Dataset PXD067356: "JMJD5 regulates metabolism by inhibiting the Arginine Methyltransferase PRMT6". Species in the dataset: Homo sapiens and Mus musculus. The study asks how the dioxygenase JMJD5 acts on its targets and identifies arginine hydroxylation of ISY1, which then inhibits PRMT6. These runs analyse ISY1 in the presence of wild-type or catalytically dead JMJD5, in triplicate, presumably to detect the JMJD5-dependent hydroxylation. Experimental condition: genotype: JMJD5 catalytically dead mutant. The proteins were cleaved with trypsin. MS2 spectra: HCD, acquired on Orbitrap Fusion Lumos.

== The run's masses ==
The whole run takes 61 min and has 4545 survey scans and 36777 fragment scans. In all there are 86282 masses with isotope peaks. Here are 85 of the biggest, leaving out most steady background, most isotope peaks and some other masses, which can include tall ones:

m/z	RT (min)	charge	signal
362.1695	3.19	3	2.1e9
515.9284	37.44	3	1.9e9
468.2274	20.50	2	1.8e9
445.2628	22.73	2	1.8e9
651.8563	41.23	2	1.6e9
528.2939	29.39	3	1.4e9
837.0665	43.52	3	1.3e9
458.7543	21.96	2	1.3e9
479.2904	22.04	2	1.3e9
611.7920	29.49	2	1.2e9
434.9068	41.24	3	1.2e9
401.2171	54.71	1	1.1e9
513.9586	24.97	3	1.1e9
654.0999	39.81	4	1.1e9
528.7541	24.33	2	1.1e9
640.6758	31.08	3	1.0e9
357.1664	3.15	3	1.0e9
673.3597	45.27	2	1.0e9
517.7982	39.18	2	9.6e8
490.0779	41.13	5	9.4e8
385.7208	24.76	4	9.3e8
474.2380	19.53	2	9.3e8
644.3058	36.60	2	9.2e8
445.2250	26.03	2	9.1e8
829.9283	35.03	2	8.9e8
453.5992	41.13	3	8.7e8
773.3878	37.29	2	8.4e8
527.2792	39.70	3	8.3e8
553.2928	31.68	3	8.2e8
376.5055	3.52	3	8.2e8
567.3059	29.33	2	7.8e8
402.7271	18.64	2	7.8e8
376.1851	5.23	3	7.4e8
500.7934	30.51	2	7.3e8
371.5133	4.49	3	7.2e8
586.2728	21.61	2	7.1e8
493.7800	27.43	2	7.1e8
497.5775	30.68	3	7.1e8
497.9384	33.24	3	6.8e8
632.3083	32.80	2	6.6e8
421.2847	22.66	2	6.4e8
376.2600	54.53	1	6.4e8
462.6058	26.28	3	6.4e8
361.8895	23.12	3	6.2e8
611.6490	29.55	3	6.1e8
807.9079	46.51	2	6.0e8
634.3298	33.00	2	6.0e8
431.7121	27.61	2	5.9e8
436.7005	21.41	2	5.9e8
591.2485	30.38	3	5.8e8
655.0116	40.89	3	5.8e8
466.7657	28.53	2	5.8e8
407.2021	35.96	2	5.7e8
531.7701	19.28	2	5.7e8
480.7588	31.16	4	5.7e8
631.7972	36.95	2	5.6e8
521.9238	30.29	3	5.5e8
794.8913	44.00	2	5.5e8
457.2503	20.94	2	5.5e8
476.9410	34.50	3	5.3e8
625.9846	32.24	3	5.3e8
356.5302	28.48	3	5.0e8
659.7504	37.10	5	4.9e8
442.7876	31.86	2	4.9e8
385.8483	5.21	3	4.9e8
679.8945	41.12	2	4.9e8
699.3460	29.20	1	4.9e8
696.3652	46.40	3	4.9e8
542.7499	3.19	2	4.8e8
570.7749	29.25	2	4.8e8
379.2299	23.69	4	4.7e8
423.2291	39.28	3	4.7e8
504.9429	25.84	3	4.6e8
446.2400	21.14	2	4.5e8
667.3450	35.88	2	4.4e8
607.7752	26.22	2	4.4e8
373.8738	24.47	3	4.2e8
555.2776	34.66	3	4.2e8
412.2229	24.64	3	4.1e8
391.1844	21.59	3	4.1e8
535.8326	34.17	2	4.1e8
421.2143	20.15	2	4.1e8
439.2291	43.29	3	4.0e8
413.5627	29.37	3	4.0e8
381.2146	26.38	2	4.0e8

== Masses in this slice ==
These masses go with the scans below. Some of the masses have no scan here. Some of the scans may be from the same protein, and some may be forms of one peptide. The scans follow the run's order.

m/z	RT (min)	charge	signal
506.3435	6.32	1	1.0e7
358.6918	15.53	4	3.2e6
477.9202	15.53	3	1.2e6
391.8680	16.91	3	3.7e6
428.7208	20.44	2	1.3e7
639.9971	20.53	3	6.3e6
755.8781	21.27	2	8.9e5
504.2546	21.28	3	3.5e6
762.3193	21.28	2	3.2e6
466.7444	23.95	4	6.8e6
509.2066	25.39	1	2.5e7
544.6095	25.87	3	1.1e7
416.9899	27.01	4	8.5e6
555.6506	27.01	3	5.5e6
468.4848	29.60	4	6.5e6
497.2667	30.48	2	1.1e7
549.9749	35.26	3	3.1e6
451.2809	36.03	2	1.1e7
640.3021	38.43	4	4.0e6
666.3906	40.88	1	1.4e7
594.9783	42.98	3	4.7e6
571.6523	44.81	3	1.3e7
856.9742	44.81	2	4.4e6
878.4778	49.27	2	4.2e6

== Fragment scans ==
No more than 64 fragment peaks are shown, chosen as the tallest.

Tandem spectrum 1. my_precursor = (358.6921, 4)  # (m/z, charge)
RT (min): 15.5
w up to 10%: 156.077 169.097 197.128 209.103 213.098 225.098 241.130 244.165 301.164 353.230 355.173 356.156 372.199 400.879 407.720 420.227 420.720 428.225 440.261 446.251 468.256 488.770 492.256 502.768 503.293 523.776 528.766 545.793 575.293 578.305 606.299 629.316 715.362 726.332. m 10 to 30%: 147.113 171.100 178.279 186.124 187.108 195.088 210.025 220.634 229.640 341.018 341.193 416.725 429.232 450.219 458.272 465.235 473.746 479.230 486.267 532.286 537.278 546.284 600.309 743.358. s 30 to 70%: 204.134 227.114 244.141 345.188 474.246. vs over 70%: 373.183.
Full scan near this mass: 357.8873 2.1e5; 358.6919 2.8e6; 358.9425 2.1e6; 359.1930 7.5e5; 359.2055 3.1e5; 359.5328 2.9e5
Suggested sequence: SRELNTRFSHGK
Chance of being right: 99%
Interpreted peaks:
147.11  y1
171.10  y3²⁺
186.12  y2-H2O
187.11  y2-NH3
195.09  internal-HG
204.13  y2
225.10  internal-SH
227.11  b2-NH3
244.14  b2
341.19  y3
345.19  a3
355.17  b3-H2O
356.16  b3-NH3
372.20  internal-NTR
373.18  b3
407.72  y7-H2O²⁺
416.73  y7²⁺
420.23  b7-H2O²⁺
420.72  b7-NH3²⁺
428.23  y4
429.23  b7²⁺
458.27  a4
465.24  y8-NH3²⁺
468.26  b4-H2O
473.75  y8²⁺
486.27  b4
492.26  internal-TRFS
502.77  b8²⁺
537.28  b9-H2O²⁺
546.28  b9²⁺
575.29  y5
600.31  b5
606.30  b10-NH3²⁺

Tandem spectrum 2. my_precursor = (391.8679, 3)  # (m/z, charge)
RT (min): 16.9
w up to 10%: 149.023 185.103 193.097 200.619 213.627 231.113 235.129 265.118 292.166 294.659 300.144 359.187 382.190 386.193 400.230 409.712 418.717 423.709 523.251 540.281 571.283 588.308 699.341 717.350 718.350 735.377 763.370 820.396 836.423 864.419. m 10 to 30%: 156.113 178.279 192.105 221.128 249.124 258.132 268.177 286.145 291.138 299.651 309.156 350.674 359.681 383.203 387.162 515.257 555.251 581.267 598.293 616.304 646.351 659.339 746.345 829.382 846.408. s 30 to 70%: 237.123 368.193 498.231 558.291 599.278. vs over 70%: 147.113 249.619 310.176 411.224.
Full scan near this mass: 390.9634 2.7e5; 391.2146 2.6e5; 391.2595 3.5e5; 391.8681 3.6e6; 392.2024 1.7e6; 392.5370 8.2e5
Suggested sequence: KRDDTFTYK
Chance of being right: 99%
Interpreted peaks:
147.11  y1
192.11  b3-NH3²⁺
200.62  b3²⁺
237.12  internal-TY-CO
249.12  b4-H2O²⁺
249.62  b4-NH3²⁺
258.13  b4²⁺
265.12  internal-TY
268.18  b2-NH3
292.17  y2-H2O
299.65  b5-H2O²⁺
300.14  b5-NH3²⁺
310.18  y2
382.19  b6²⁺
383.20  b3-NH3
386.19  parent-NH3³⁺
387.16  internal-RDD
400.23  b3
411.22  y3
423.71  b7-H2O²⁺
498.23  b4-NH3
515.26  b4
523.25  y8²⁺
540.28  y4-H2O
558.29  y4
588.31  a5
598.29  b5-H2O
599.28  b5-NH3
616.30  b5
659.34  y5
735.38  a6
746.35  b6-NH3
763.37  b6
836.42  a7
846.41  b7-H2O
864.42  b7

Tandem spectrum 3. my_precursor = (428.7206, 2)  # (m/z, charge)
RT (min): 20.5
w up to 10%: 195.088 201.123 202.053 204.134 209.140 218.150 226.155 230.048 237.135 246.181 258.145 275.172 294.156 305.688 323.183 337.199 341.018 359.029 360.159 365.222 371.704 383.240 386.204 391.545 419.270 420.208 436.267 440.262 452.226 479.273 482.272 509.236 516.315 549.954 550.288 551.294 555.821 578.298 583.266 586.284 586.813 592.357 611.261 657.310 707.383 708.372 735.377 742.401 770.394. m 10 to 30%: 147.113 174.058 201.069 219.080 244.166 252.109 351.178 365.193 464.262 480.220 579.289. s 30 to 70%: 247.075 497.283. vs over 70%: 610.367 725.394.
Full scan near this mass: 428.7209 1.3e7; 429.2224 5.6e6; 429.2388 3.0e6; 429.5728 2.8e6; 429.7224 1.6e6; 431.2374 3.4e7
Suggested sequence: MDLGGHVK
Chance of being right: 99%
Interpreted peaks:
147.11  y1
195.09  internal-GH
209.14  internal-HV-CO
219.08  a2
237.14  internal-HV
246.18  y2
247.08  b2
252.11  internal-GGH
294.16  internal-GHV
305.69  y6²⁺
351.18  internal-GGHV
360.16  b3
365.19  internal-LGGH
383.24  y3
420.21  parent-NH3²⁺
440.26  y4
497.28  y5
583.27  a6
610.37  y6
611.26  b6
707.38  y7-H2O
708.37  y7-NH3
725.39  y7

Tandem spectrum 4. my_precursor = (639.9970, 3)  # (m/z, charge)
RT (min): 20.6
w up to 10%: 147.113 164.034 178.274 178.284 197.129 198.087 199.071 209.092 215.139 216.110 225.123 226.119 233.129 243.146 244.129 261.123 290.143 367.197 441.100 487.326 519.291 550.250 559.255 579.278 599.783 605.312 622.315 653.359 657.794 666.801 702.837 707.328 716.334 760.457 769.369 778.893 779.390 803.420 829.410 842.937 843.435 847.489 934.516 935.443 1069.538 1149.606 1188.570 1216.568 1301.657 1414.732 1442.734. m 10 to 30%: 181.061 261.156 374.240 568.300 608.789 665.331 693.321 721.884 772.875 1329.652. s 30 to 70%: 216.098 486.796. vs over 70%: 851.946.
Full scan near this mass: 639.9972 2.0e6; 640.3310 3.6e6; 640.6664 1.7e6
Suggested sequence: SQPYHRSQSSSSVLINK
Chance of being right: 99%
Interpreted peaks:
147.11  y1
198.09  b2-H2O
199.07  b2-NH3
216.10  b2
226.12  internal-QP
233.13  internal-PY-CO
243.15  y2-H2O
244.13  y2-NH3
261.12  internal-PY
261.16  y2
374.24  y3
487.33  y4
568.30  y15³⁺
653.36  y12²⁺
657.79  b12-H2O²⁺
666.80  b12²⁺
707.33  b13-H2O²⁺
716.33  b13²⁺
721.88  y13²⁺
760.46  y7
769.37  b6
772.88  b14²⁺
803.42  y14²⁺
829.41  b15²⁺
842.94  y15-H2O²⁺
843.44  y15-NH3²⁺
847.49  y8
851.95  y15²⁺
934.52  y9
1149.61  y11

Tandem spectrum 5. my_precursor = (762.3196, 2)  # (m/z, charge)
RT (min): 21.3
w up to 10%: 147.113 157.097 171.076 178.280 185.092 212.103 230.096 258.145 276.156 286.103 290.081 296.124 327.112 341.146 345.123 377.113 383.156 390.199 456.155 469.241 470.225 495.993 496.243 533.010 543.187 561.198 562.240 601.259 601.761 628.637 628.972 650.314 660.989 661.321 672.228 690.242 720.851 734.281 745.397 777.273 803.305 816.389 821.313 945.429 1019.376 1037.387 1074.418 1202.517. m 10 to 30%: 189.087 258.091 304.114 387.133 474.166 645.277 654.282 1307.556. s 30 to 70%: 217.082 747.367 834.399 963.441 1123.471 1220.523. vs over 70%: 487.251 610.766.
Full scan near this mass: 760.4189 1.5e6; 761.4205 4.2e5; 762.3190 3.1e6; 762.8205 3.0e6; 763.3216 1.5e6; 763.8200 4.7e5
Suggested sequence: SESPC(cam)ESPYPNEK
Chance of being right: 99%
Interpreted peaks:
147.11  y1
157.10  internal-SP-CO
185.09  internal-SP
189.09  a2
212.10  internal-PN
217.08  b2
230.10  internal-PC(cam)-CO
258.09  internal-PC(cam)
258.15  y2-H2O
276.16  y2
286.10  b3-H2O
290.08  internal-C(cam)E
304.11  b3
327.11  internal-SPC(cam)-H2O
341.15  internal-PNE
345.12  internal-SPC(cam)
377.11  internal-C(cam)ES
383.16  b4-H2O
387.13  internal-PC(cam)E
390.20  y3
469.24  y4-H2O
470.23  y4-NH3
474.17  internal-ESPC(cam)
487.25  y4
543.19  b5-H2O
561.20  b5
562.24  y9²⁺
601.26  internal-PYPNE
601.76  y10-H2O²⁺
610.77  y10²⁺
645.28  y11-H2O²⁺
650.31  y5
654.28  y11²⁺
672.23  b6-H2O
690.24  b6
734.28  internal-PC(cam)ESPY
747.37  y6
777.27  b7
816.39  y7-H2O
834.40  y7
945.43  y8-H2O
963.44  y8
1019.38  b9-H2O
1037.39  b9
1123.47  y9
1202.52  y10-H2O
1220.52  y10
1307.56  y11

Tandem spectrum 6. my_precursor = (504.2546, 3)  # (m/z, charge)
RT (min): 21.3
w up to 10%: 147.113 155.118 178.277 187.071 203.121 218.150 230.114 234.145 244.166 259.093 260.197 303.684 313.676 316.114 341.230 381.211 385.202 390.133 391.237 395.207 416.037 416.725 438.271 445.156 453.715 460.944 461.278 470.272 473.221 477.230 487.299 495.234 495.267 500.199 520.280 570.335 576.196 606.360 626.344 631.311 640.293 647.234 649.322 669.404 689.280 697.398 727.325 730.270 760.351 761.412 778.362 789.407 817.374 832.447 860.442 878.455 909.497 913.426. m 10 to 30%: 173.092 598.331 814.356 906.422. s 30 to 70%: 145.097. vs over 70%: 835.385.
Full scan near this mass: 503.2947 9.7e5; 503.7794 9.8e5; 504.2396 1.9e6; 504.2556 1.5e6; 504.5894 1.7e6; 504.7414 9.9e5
Suggested sequence: RLAEQVSSYNESK
Chance of being right: 99%
Interpreted peaks:
147.11  y1
173.09  y3-H2O²⁺
230.11  y4-H2O²⁺
234.15  y2
341.23  b3
470.27  b4
477.23  y4
570.34  a5
598.33  b5
640.29  y5
669.40  a6
697.40  b6
727.33  y6
814.36  y7
913.43  y8
Probable second peptide in the scan: TAGEEEMIK, charge 2, m/z 504.24; its peaks: y2 260.20, y3 391.24, y4 520.28, y5 649.32, y6 778.36, y7 835.39, y8 906.42

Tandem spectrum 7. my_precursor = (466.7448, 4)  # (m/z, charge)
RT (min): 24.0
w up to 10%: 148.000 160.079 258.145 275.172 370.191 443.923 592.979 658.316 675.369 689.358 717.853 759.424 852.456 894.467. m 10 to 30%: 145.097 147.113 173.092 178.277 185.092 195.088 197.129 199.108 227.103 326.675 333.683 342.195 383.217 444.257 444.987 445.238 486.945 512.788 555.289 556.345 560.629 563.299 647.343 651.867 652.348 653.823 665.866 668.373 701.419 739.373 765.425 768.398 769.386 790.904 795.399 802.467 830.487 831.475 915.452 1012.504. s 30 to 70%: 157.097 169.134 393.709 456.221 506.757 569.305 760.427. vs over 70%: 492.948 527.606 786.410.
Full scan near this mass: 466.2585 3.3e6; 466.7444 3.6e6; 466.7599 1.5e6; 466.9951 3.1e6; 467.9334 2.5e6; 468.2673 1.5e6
Suggested sequence: SPVPRSDIPEPEREQK
Chance of being right: 99%
Interpreted peaks:
147.11  y1
157.10  a2
185.09  b2
258.15  y2-NH3
275.17  y2
370.19  b7²⁺
393.71  y6²⁺
444.99  y15⁴⁺
445.24  y15⁴⁺ M+1
456.22  internal-PRSD
506.76  y8²⁺
527.61  y13³⁺
560.63  y14³⁺
563.30  y9²⁺
569.31  internal-PRSDI
592.98  y15³⁺
689.36  y5
739.37  b7
768.40  y6-H2O
769.39  y6-NH3
786.41  y6
790.90  y13²⁺
795.40  b14²⁺
852.46  b8
915.45  y7
1012.50  y8

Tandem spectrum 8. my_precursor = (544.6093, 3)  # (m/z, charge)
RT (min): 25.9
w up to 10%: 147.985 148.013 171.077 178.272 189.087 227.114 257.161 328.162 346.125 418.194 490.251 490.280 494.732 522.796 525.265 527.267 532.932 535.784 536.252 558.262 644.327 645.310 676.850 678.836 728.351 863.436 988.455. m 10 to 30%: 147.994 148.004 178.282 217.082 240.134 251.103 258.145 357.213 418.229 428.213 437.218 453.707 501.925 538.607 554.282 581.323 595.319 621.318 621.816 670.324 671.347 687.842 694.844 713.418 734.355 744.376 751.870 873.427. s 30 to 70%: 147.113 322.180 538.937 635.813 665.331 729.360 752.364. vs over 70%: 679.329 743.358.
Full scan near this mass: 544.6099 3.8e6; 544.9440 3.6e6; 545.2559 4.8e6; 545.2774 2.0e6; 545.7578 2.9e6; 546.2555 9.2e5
Suggested sequence: SRVFMMARQYSQK
Chance of being right: 99%
Interpreted peaks:
147.11  y1
227.11  b2-NH3
251.10  internal-YS
257.16  y2-H2O
258.15  y2-NH3
490.25  b8²⁺
490.28  b4
525.27  y4
538.61  parent-H2O³⁺
538.94  parent-NH3³⁺
554.28  b9²⁺
621.32  b5
635.81  b10²⁺
645.31  y10²⁺
670.32  b11-H2O²⁺
679.33  b11²⁺
694.84  y11²⁺
734.36  b6-H2O
743.36  b12²⁺
752.36  b6
863.44  y7-NH3

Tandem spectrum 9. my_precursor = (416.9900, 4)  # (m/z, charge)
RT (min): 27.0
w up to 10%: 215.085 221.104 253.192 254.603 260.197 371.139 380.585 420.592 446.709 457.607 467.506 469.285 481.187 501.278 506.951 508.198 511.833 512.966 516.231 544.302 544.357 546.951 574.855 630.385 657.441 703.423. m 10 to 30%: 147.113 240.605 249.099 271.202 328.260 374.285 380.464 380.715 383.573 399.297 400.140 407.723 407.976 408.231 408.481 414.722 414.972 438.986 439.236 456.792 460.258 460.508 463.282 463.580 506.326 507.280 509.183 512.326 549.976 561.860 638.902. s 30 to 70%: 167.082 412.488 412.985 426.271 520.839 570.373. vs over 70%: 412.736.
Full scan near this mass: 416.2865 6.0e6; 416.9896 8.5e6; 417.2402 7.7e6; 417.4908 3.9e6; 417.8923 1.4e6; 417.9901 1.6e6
Suggested sequence: QMEHVQRVLQRLK
Chance of being right: 99%
Interpreted peaks:
147.11  y1
254.60  b4-H2O²⁺
260.20  y2
371.14  b3-H2O
380.59  y9³⁺
412.49  parent-H2O⁴⁺
412.74  parent-NH3⁴⁺
412.99  parent-NH3⁴⁺ M+1
426.27  y10³⁺
446.71  b7-NH3²⁺
469.29  y11³⁺
506.95  b12³⁺
508.20  b4-H2O
509.18  b4-NH3
512.33  y8-NH3²⁺
512.97  y12³⁺
520.84  y8²⁺
544.36  y4
561.86  y9-NH3²⁺
570.37  y9²⁺
630.39  y10-NH3²⁺
638.90  y10²⁺
657.44  y5
703.42  y11²⁺

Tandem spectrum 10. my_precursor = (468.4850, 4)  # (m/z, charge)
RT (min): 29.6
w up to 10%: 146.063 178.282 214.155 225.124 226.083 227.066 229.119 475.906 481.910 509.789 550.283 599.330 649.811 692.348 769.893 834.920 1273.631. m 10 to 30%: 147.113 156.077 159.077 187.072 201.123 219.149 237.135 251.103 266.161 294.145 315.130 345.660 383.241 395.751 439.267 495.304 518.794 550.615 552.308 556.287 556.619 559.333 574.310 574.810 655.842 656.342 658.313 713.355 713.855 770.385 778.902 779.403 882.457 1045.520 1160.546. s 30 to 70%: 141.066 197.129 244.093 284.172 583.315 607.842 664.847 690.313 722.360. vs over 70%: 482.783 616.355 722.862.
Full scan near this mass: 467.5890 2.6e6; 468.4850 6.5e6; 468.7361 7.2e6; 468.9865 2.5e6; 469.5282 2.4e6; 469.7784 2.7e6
Suggested sequence: ADQLDYENFRHVVHK
Chance of being right: 99%
Interpreted peaks:
147.11  y1
159.08  a2
187.07  b2
266.16  y2-H2O
284.17  y2
315.13  b3
383.24  y3
481.91  y11³⁺
518.79  y8²⁺
574.31  y9-H2O²⁺
574.81  y9-H2O²⁺ M+1
583.32  y9²⁺
655.84  y10-H2O²⁺
656.34  y10-H2O²⁺ M+1
664.85  y10²⁺
713.36  y11-H2O²⁺
713.86  y11-H2O²⁺ M+1
722.36  y11²⁺
722.86  y11²⁺ M+1
769.89  y12-H2O²⁺
770.39  y12-NH3²⁺
778.90  y12²⁺
779.40  y12²⁺ M+1

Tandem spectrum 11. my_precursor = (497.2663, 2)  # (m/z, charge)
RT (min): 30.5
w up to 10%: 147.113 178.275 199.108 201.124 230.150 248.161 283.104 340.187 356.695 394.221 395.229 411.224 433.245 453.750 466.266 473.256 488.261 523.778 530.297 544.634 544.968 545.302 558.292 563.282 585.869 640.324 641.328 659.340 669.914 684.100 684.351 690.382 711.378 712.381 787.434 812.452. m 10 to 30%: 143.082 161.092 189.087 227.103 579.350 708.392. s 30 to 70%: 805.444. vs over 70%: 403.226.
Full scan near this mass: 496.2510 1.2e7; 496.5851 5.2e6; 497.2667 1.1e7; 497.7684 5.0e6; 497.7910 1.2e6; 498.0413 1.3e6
Suggested sequence: STPELAFTK
Chance of being right: 99%
Interpreted peaks:
147.11  y1
161.09  a2
189.09  b2
199.11  internal-TP
227.10  internal-PE
230.15  y2-H2O
248.16  y2
340.19  internal-PEL
394.22  y7-H2O²⁺
395.23  y3
403.23  y7²⁺
411.22  internal-PELA
433.25  internal-LAFT
453.75  y8²⁺
466.27  y4
488.26  parent-H2O²⁺
558.29  internal-PELAF
579.35  y5
659.34  internal-PELAFT
690.38  y6-H2O
708.39  y6
787.43  y7-H2O
805.44  y7

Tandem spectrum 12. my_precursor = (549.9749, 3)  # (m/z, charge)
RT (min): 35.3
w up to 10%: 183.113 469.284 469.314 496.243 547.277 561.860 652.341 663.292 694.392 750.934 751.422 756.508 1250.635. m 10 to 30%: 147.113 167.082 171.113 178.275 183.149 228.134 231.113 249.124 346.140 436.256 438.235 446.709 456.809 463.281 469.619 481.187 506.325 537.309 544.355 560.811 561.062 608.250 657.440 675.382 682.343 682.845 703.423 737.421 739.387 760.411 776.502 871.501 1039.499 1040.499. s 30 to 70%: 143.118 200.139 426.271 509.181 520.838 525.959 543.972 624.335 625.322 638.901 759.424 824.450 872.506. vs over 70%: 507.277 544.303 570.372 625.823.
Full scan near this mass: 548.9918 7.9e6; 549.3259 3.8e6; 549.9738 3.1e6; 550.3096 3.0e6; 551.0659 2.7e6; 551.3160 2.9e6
Against scan 9, this peptide measures about 17.03 Da lighter. Recurring here: that scan's y4, y5, y8²⁺, y9²⁺, y10²⁺, y10³⁺, y11²⁺ and y11³⁺.
Suggested sequence: (pyro)-QMEHVQRVLQRLK
Chance of being right: 99%
Interpreted peaks:
147.11  y1
200.14  y3-NH3²⁺
426.27  y10³⁺
446.71  b7²⁺
456.81  y7²⁺
469.28  y11³⁺
469.62  y11³⁺ M+1
481.19  a4
496.24  b8²⁺
509.18  b4
520.84  y8²⁺
543.97  parent-H2O³⁺
544.30  parent-NH3³⁺
544.36  y4
561.86  y9-NH3²⁺
570.37  y9²⁺
608.25  b5
638.90  y10²⁺
657.44  y5
703.42  y11²⁺
756.51  y6

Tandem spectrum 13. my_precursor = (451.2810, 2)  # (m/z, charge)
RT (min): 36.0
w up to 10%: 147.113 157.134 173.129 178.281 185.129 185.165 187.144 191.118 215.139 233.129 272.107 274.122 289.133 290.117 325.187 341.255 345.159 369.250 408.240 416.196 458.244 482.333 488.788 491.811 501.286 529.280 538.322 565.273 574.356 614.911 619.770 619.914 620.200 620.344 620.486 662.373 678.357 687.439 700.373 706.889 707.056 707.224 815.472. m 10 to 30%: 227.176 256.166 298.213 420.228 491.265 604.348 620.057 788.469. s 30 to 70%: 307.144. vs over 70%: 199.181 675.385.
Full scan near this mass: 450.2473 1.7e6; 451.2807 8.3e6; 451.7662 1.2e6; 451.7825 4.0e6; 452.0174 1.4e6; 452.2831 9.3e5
Suggested sequence: LIALAIC(cam)K
Chance of being right: 99%
Interpreted peaks:
147.11  y1
157.13  internal-IA-CO
185.13  internal-IA
199.18  a2
227.18  b2
256.17  internal-ALA
274.12  internal-IC(cam)
289.13  y2-H2O
290.12  y2-NH3
298.21  b3
307.14  y2
345.16  internal-AIC(cam)
369.25  internal-IALA
420.23  y3
458.24  internal-LAIC(cam)
482.33  b5
491.27  y4
604.35  y5
675.39  y6
788.47  y7

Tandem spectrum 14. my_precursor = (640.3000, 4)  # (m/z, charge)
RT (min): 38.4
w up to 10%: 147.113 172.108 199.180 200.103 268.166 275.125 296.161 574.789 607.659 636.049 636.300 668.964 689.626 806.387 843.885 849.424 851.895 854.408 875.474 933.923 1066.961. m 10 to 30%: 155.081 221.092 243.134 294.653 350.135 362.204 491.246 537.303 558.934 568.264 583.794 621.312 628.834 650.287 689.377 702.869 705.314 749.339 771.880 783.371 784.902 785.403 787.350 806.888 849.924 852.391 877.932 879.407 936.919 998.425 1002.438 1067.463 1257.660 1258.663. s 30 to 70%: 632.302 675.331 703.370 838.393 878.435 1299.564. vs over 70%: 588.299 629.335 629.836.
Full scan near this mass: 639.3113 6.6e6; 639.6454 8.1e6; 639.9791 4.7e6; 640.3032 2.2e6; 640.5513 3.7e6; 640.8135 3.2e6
Suggested sequence: QAILEMDAIHHPGFC(cam)YSPEGGTK
Chance of being right: 99%
Interpreted peaks:
147.11  y1
155.08  internal-PG
172.11  a2
200.10  b2
243.13  internal-LE
275.13  internal-HH
294.65  y6²⁺
296.16  b3-NH3
362.20  y4
491.25  y5
537.30  b5-H2O
588.30  y6
621.31  b11-H2O²⁺
636.05  parent-NH3⁴⁺
636.30  parent-NH3⁴⁺ M+1
650.29  y12²⁺
675.33  y7
749.34  y20³⁺
771.88  b14-H2O²⁺
783.37  b7-H2O
787.35  y14²⁺
838.39  y8
843.89  y15²⁺
851.90  b15-H2O²⁺
852.39  b15-NH3²⁺
854.41  b8-H2O
879.41  y16²⁺
933.92  b16-NH3²⁺
936.92  y17²⁺
998.43  y9
1002.44  y18²⁺
1066.96  y19²⁺
1067.46  y19²⁺ M+1
1299.56  y12

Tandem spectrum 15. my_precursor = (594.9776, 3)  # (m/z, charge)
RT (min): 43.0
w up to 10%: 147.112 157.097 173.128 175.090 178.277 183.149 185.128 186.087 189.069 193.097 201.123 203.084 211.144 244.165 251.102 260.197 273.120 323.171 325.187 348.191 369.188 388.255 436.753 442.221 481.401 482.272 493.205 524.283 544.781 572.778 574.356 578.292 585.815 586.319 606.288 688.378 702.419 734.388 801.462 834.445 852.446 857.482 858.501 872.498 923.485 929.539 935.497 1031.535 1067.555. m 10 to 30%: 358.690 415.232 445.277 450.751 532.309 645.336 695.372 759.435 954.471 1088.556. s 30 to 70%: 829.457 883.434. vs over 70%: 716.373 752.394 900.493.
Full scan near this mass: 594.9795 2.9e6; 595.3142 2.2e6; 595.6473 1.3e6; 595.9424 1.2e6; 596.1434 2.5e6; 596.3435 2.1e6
Suggested sequence: RPDLYALAMGYSGQLK
Chance of being right: 99%
Interpreted peaks:
147.11  y1
175.09  internal-AM-CO
185.13  internal-AL
186.09  internal-GQ
189.07  internal-MG
203.08  internal-AM
251.10  internal-YS
260.20  y2
273.12  internal-SGQ
323.17  b5²⁺
348.19  y6²⁺
358.69  b6²⁺
369.19  b3
388.26  y3
415.23  b7²⁺
442.22  y8²⁺
445.28  y4
450.75  b8²⁺
482.27  b4
532.31  y5
544.78  b10²⁺
645.34  b5
688.38  a6
695.37  y6
716.37  b6
734.39  y7-H2O
752.39  y7
801.46  a7
829.46  b7
872.50  a8
883.43  y8
900.49  b8
954.47  y9
1031.54  b9
1067.56  y10
1088.56  b10

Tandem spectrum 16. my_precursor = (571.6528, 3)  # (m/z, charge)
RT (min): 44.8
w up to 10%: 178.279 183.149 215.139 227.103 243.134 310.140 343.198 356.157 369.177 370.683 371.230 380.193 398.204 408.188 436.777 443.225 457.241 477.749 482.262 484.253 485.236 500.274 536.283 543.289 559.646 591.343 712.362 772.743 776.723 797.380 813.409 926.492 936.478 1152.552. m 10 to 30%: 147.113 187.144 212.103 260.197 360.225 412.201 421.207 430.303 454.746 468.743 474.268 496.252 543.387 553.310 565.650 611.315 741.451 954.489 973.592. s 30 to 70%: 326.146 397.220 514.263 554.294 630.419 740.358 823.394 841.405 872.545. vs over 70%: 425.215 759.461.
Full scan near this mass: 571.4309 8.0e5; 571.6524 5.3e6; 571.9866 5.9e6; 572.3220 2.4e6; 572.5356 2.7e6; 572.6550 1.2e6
Suggested sequence: ERLDPETLESLGLIK
Chance of being right: 99%
Interpreted peaks:
147.11  y1
187.14  y3²⁺
215.14  internal-TL
227.10  internal-PE
243.13  internal-LE
260.20  y2
370.68  b6²⁺
371.23  y7-H2O²⁺
412.20  b7-H2O²⁺
421.21  b7²⁺
430.30  y4
436.78  y8²⁺
468.74  b8-H2O²⁺
477.75  b8²⁺
496.25  b4-H2O
514.26  b4
543.39  y5
565.65  parent-H2O³⁺
591.34  y11-H2O²⁺
611.32  b5
630.42  y6
712.36  a6
740.36  b6
741.45  y7-H2O
759.46  y7
813.41  a7
823.39  b7-H2O
841.41  b7
872.55  y8
926.49  a8
936.48  b8-H2O
954.49  b8
973.59  y9
1152.55  b10-H2O

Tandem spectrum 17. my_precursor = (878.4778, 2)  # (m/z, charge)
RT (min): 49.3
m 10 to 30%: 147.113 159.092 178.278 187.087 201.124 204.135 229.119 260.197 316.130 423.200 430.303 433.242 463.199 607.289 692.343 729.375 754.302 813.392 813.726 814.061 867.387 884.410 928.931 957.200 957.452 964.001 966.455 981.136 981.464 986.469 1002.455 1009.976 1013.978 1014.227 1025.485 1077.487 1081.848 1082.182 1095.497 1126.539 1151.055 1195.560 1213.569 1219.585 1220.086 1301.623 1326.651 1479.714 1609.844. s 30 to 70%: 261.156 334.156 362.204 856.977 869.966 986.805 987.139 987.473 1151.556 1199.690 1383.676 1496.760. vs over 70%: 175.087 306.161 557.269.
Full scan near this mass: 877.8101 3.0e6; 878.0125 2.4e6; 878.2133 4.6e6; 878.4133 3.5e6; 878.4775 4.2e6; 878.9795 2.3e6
Suggested sequence: unassigned

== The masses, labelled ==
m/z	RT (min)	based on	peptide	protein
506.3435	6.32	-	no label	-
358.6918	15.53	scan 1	SRELNTRFSHGK	GPALPP1
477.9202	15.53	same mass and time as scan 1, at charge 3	SRELNTRFSHGK	GPALPP1
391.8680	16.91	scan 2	KRDDTFTYK	PLEKHG1
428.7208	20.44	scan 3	MDLGGHVK	ERRFI1
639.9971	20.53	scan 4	SQPYHRSQSSSSVLINK	PLEKHG1
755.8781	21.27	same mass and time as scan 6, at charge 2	RLAEQVSSYNESK	GPALPP1
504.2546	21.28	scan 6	RLAEQVSSYNESK	GPALPP1
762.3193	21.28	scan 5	SESPC(cam)ESPYPNEK	THOC2
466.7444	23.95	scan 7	SPVPRSDIPEPEREQK	THOC2
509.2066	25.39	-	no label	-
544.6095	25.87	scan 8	SRVFMMARQYSQK	PLEKHG1
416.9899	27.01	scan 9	QMEHVQRVLQRLK	THOC2
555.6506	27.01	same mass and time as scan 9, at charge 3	QMEHVQRVLQRLK	THOC2
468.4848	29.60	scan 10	ADQLDYENFRHVVHK	THOC2
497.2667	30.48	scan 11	STPELAFTK	PLEKHG1
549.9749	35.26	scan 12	(pyro)-QMEHVQRVLQRLK	THOC2
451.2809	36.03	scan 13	LIALAIC(cam)K	THOC2
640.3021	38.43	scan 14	QAILEMDAIHHPGFC(cam)YSPEGGTK	PLEKHG1
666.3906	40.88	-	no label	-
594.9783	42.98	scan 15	RPDLYALAMGYSGQLK	THOC2
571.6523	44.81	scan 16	ERLDPETLESLGLIK	THOC2
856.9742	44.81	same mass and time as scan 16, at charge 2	ERLDPETLESLGLIK	THOC2
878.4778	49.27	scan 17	no label	-

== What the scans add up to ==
- Scans 1 and 6: 2 peptides of GPALPP motifs-containing protein 1 (GPALPP1, Q8IXQ4). These scans cover residues 259-271 and 324-335 of its 340 residues.
- Scans 2, 4, 8, 11 and 14: 5 peptides of Pleckstrin homology domain-containing family G member 1 (PLEKHG1, Q9ULL1). These scans cover residues 353-361, 429-451, 695-703, 974-986 and 1175-1191 of its 1385 residues.
- Scans 5, 7, 9, 10, 12, 13, 15 and 16: 7 peptides of THO complex subunit 2 (THOC2, Q8NI27). These scans cover residues 125-139, 378-385, 945-957, 1085-1099, 1159-1174, 1393-1408 and 1514-1526 of its 1593 residues.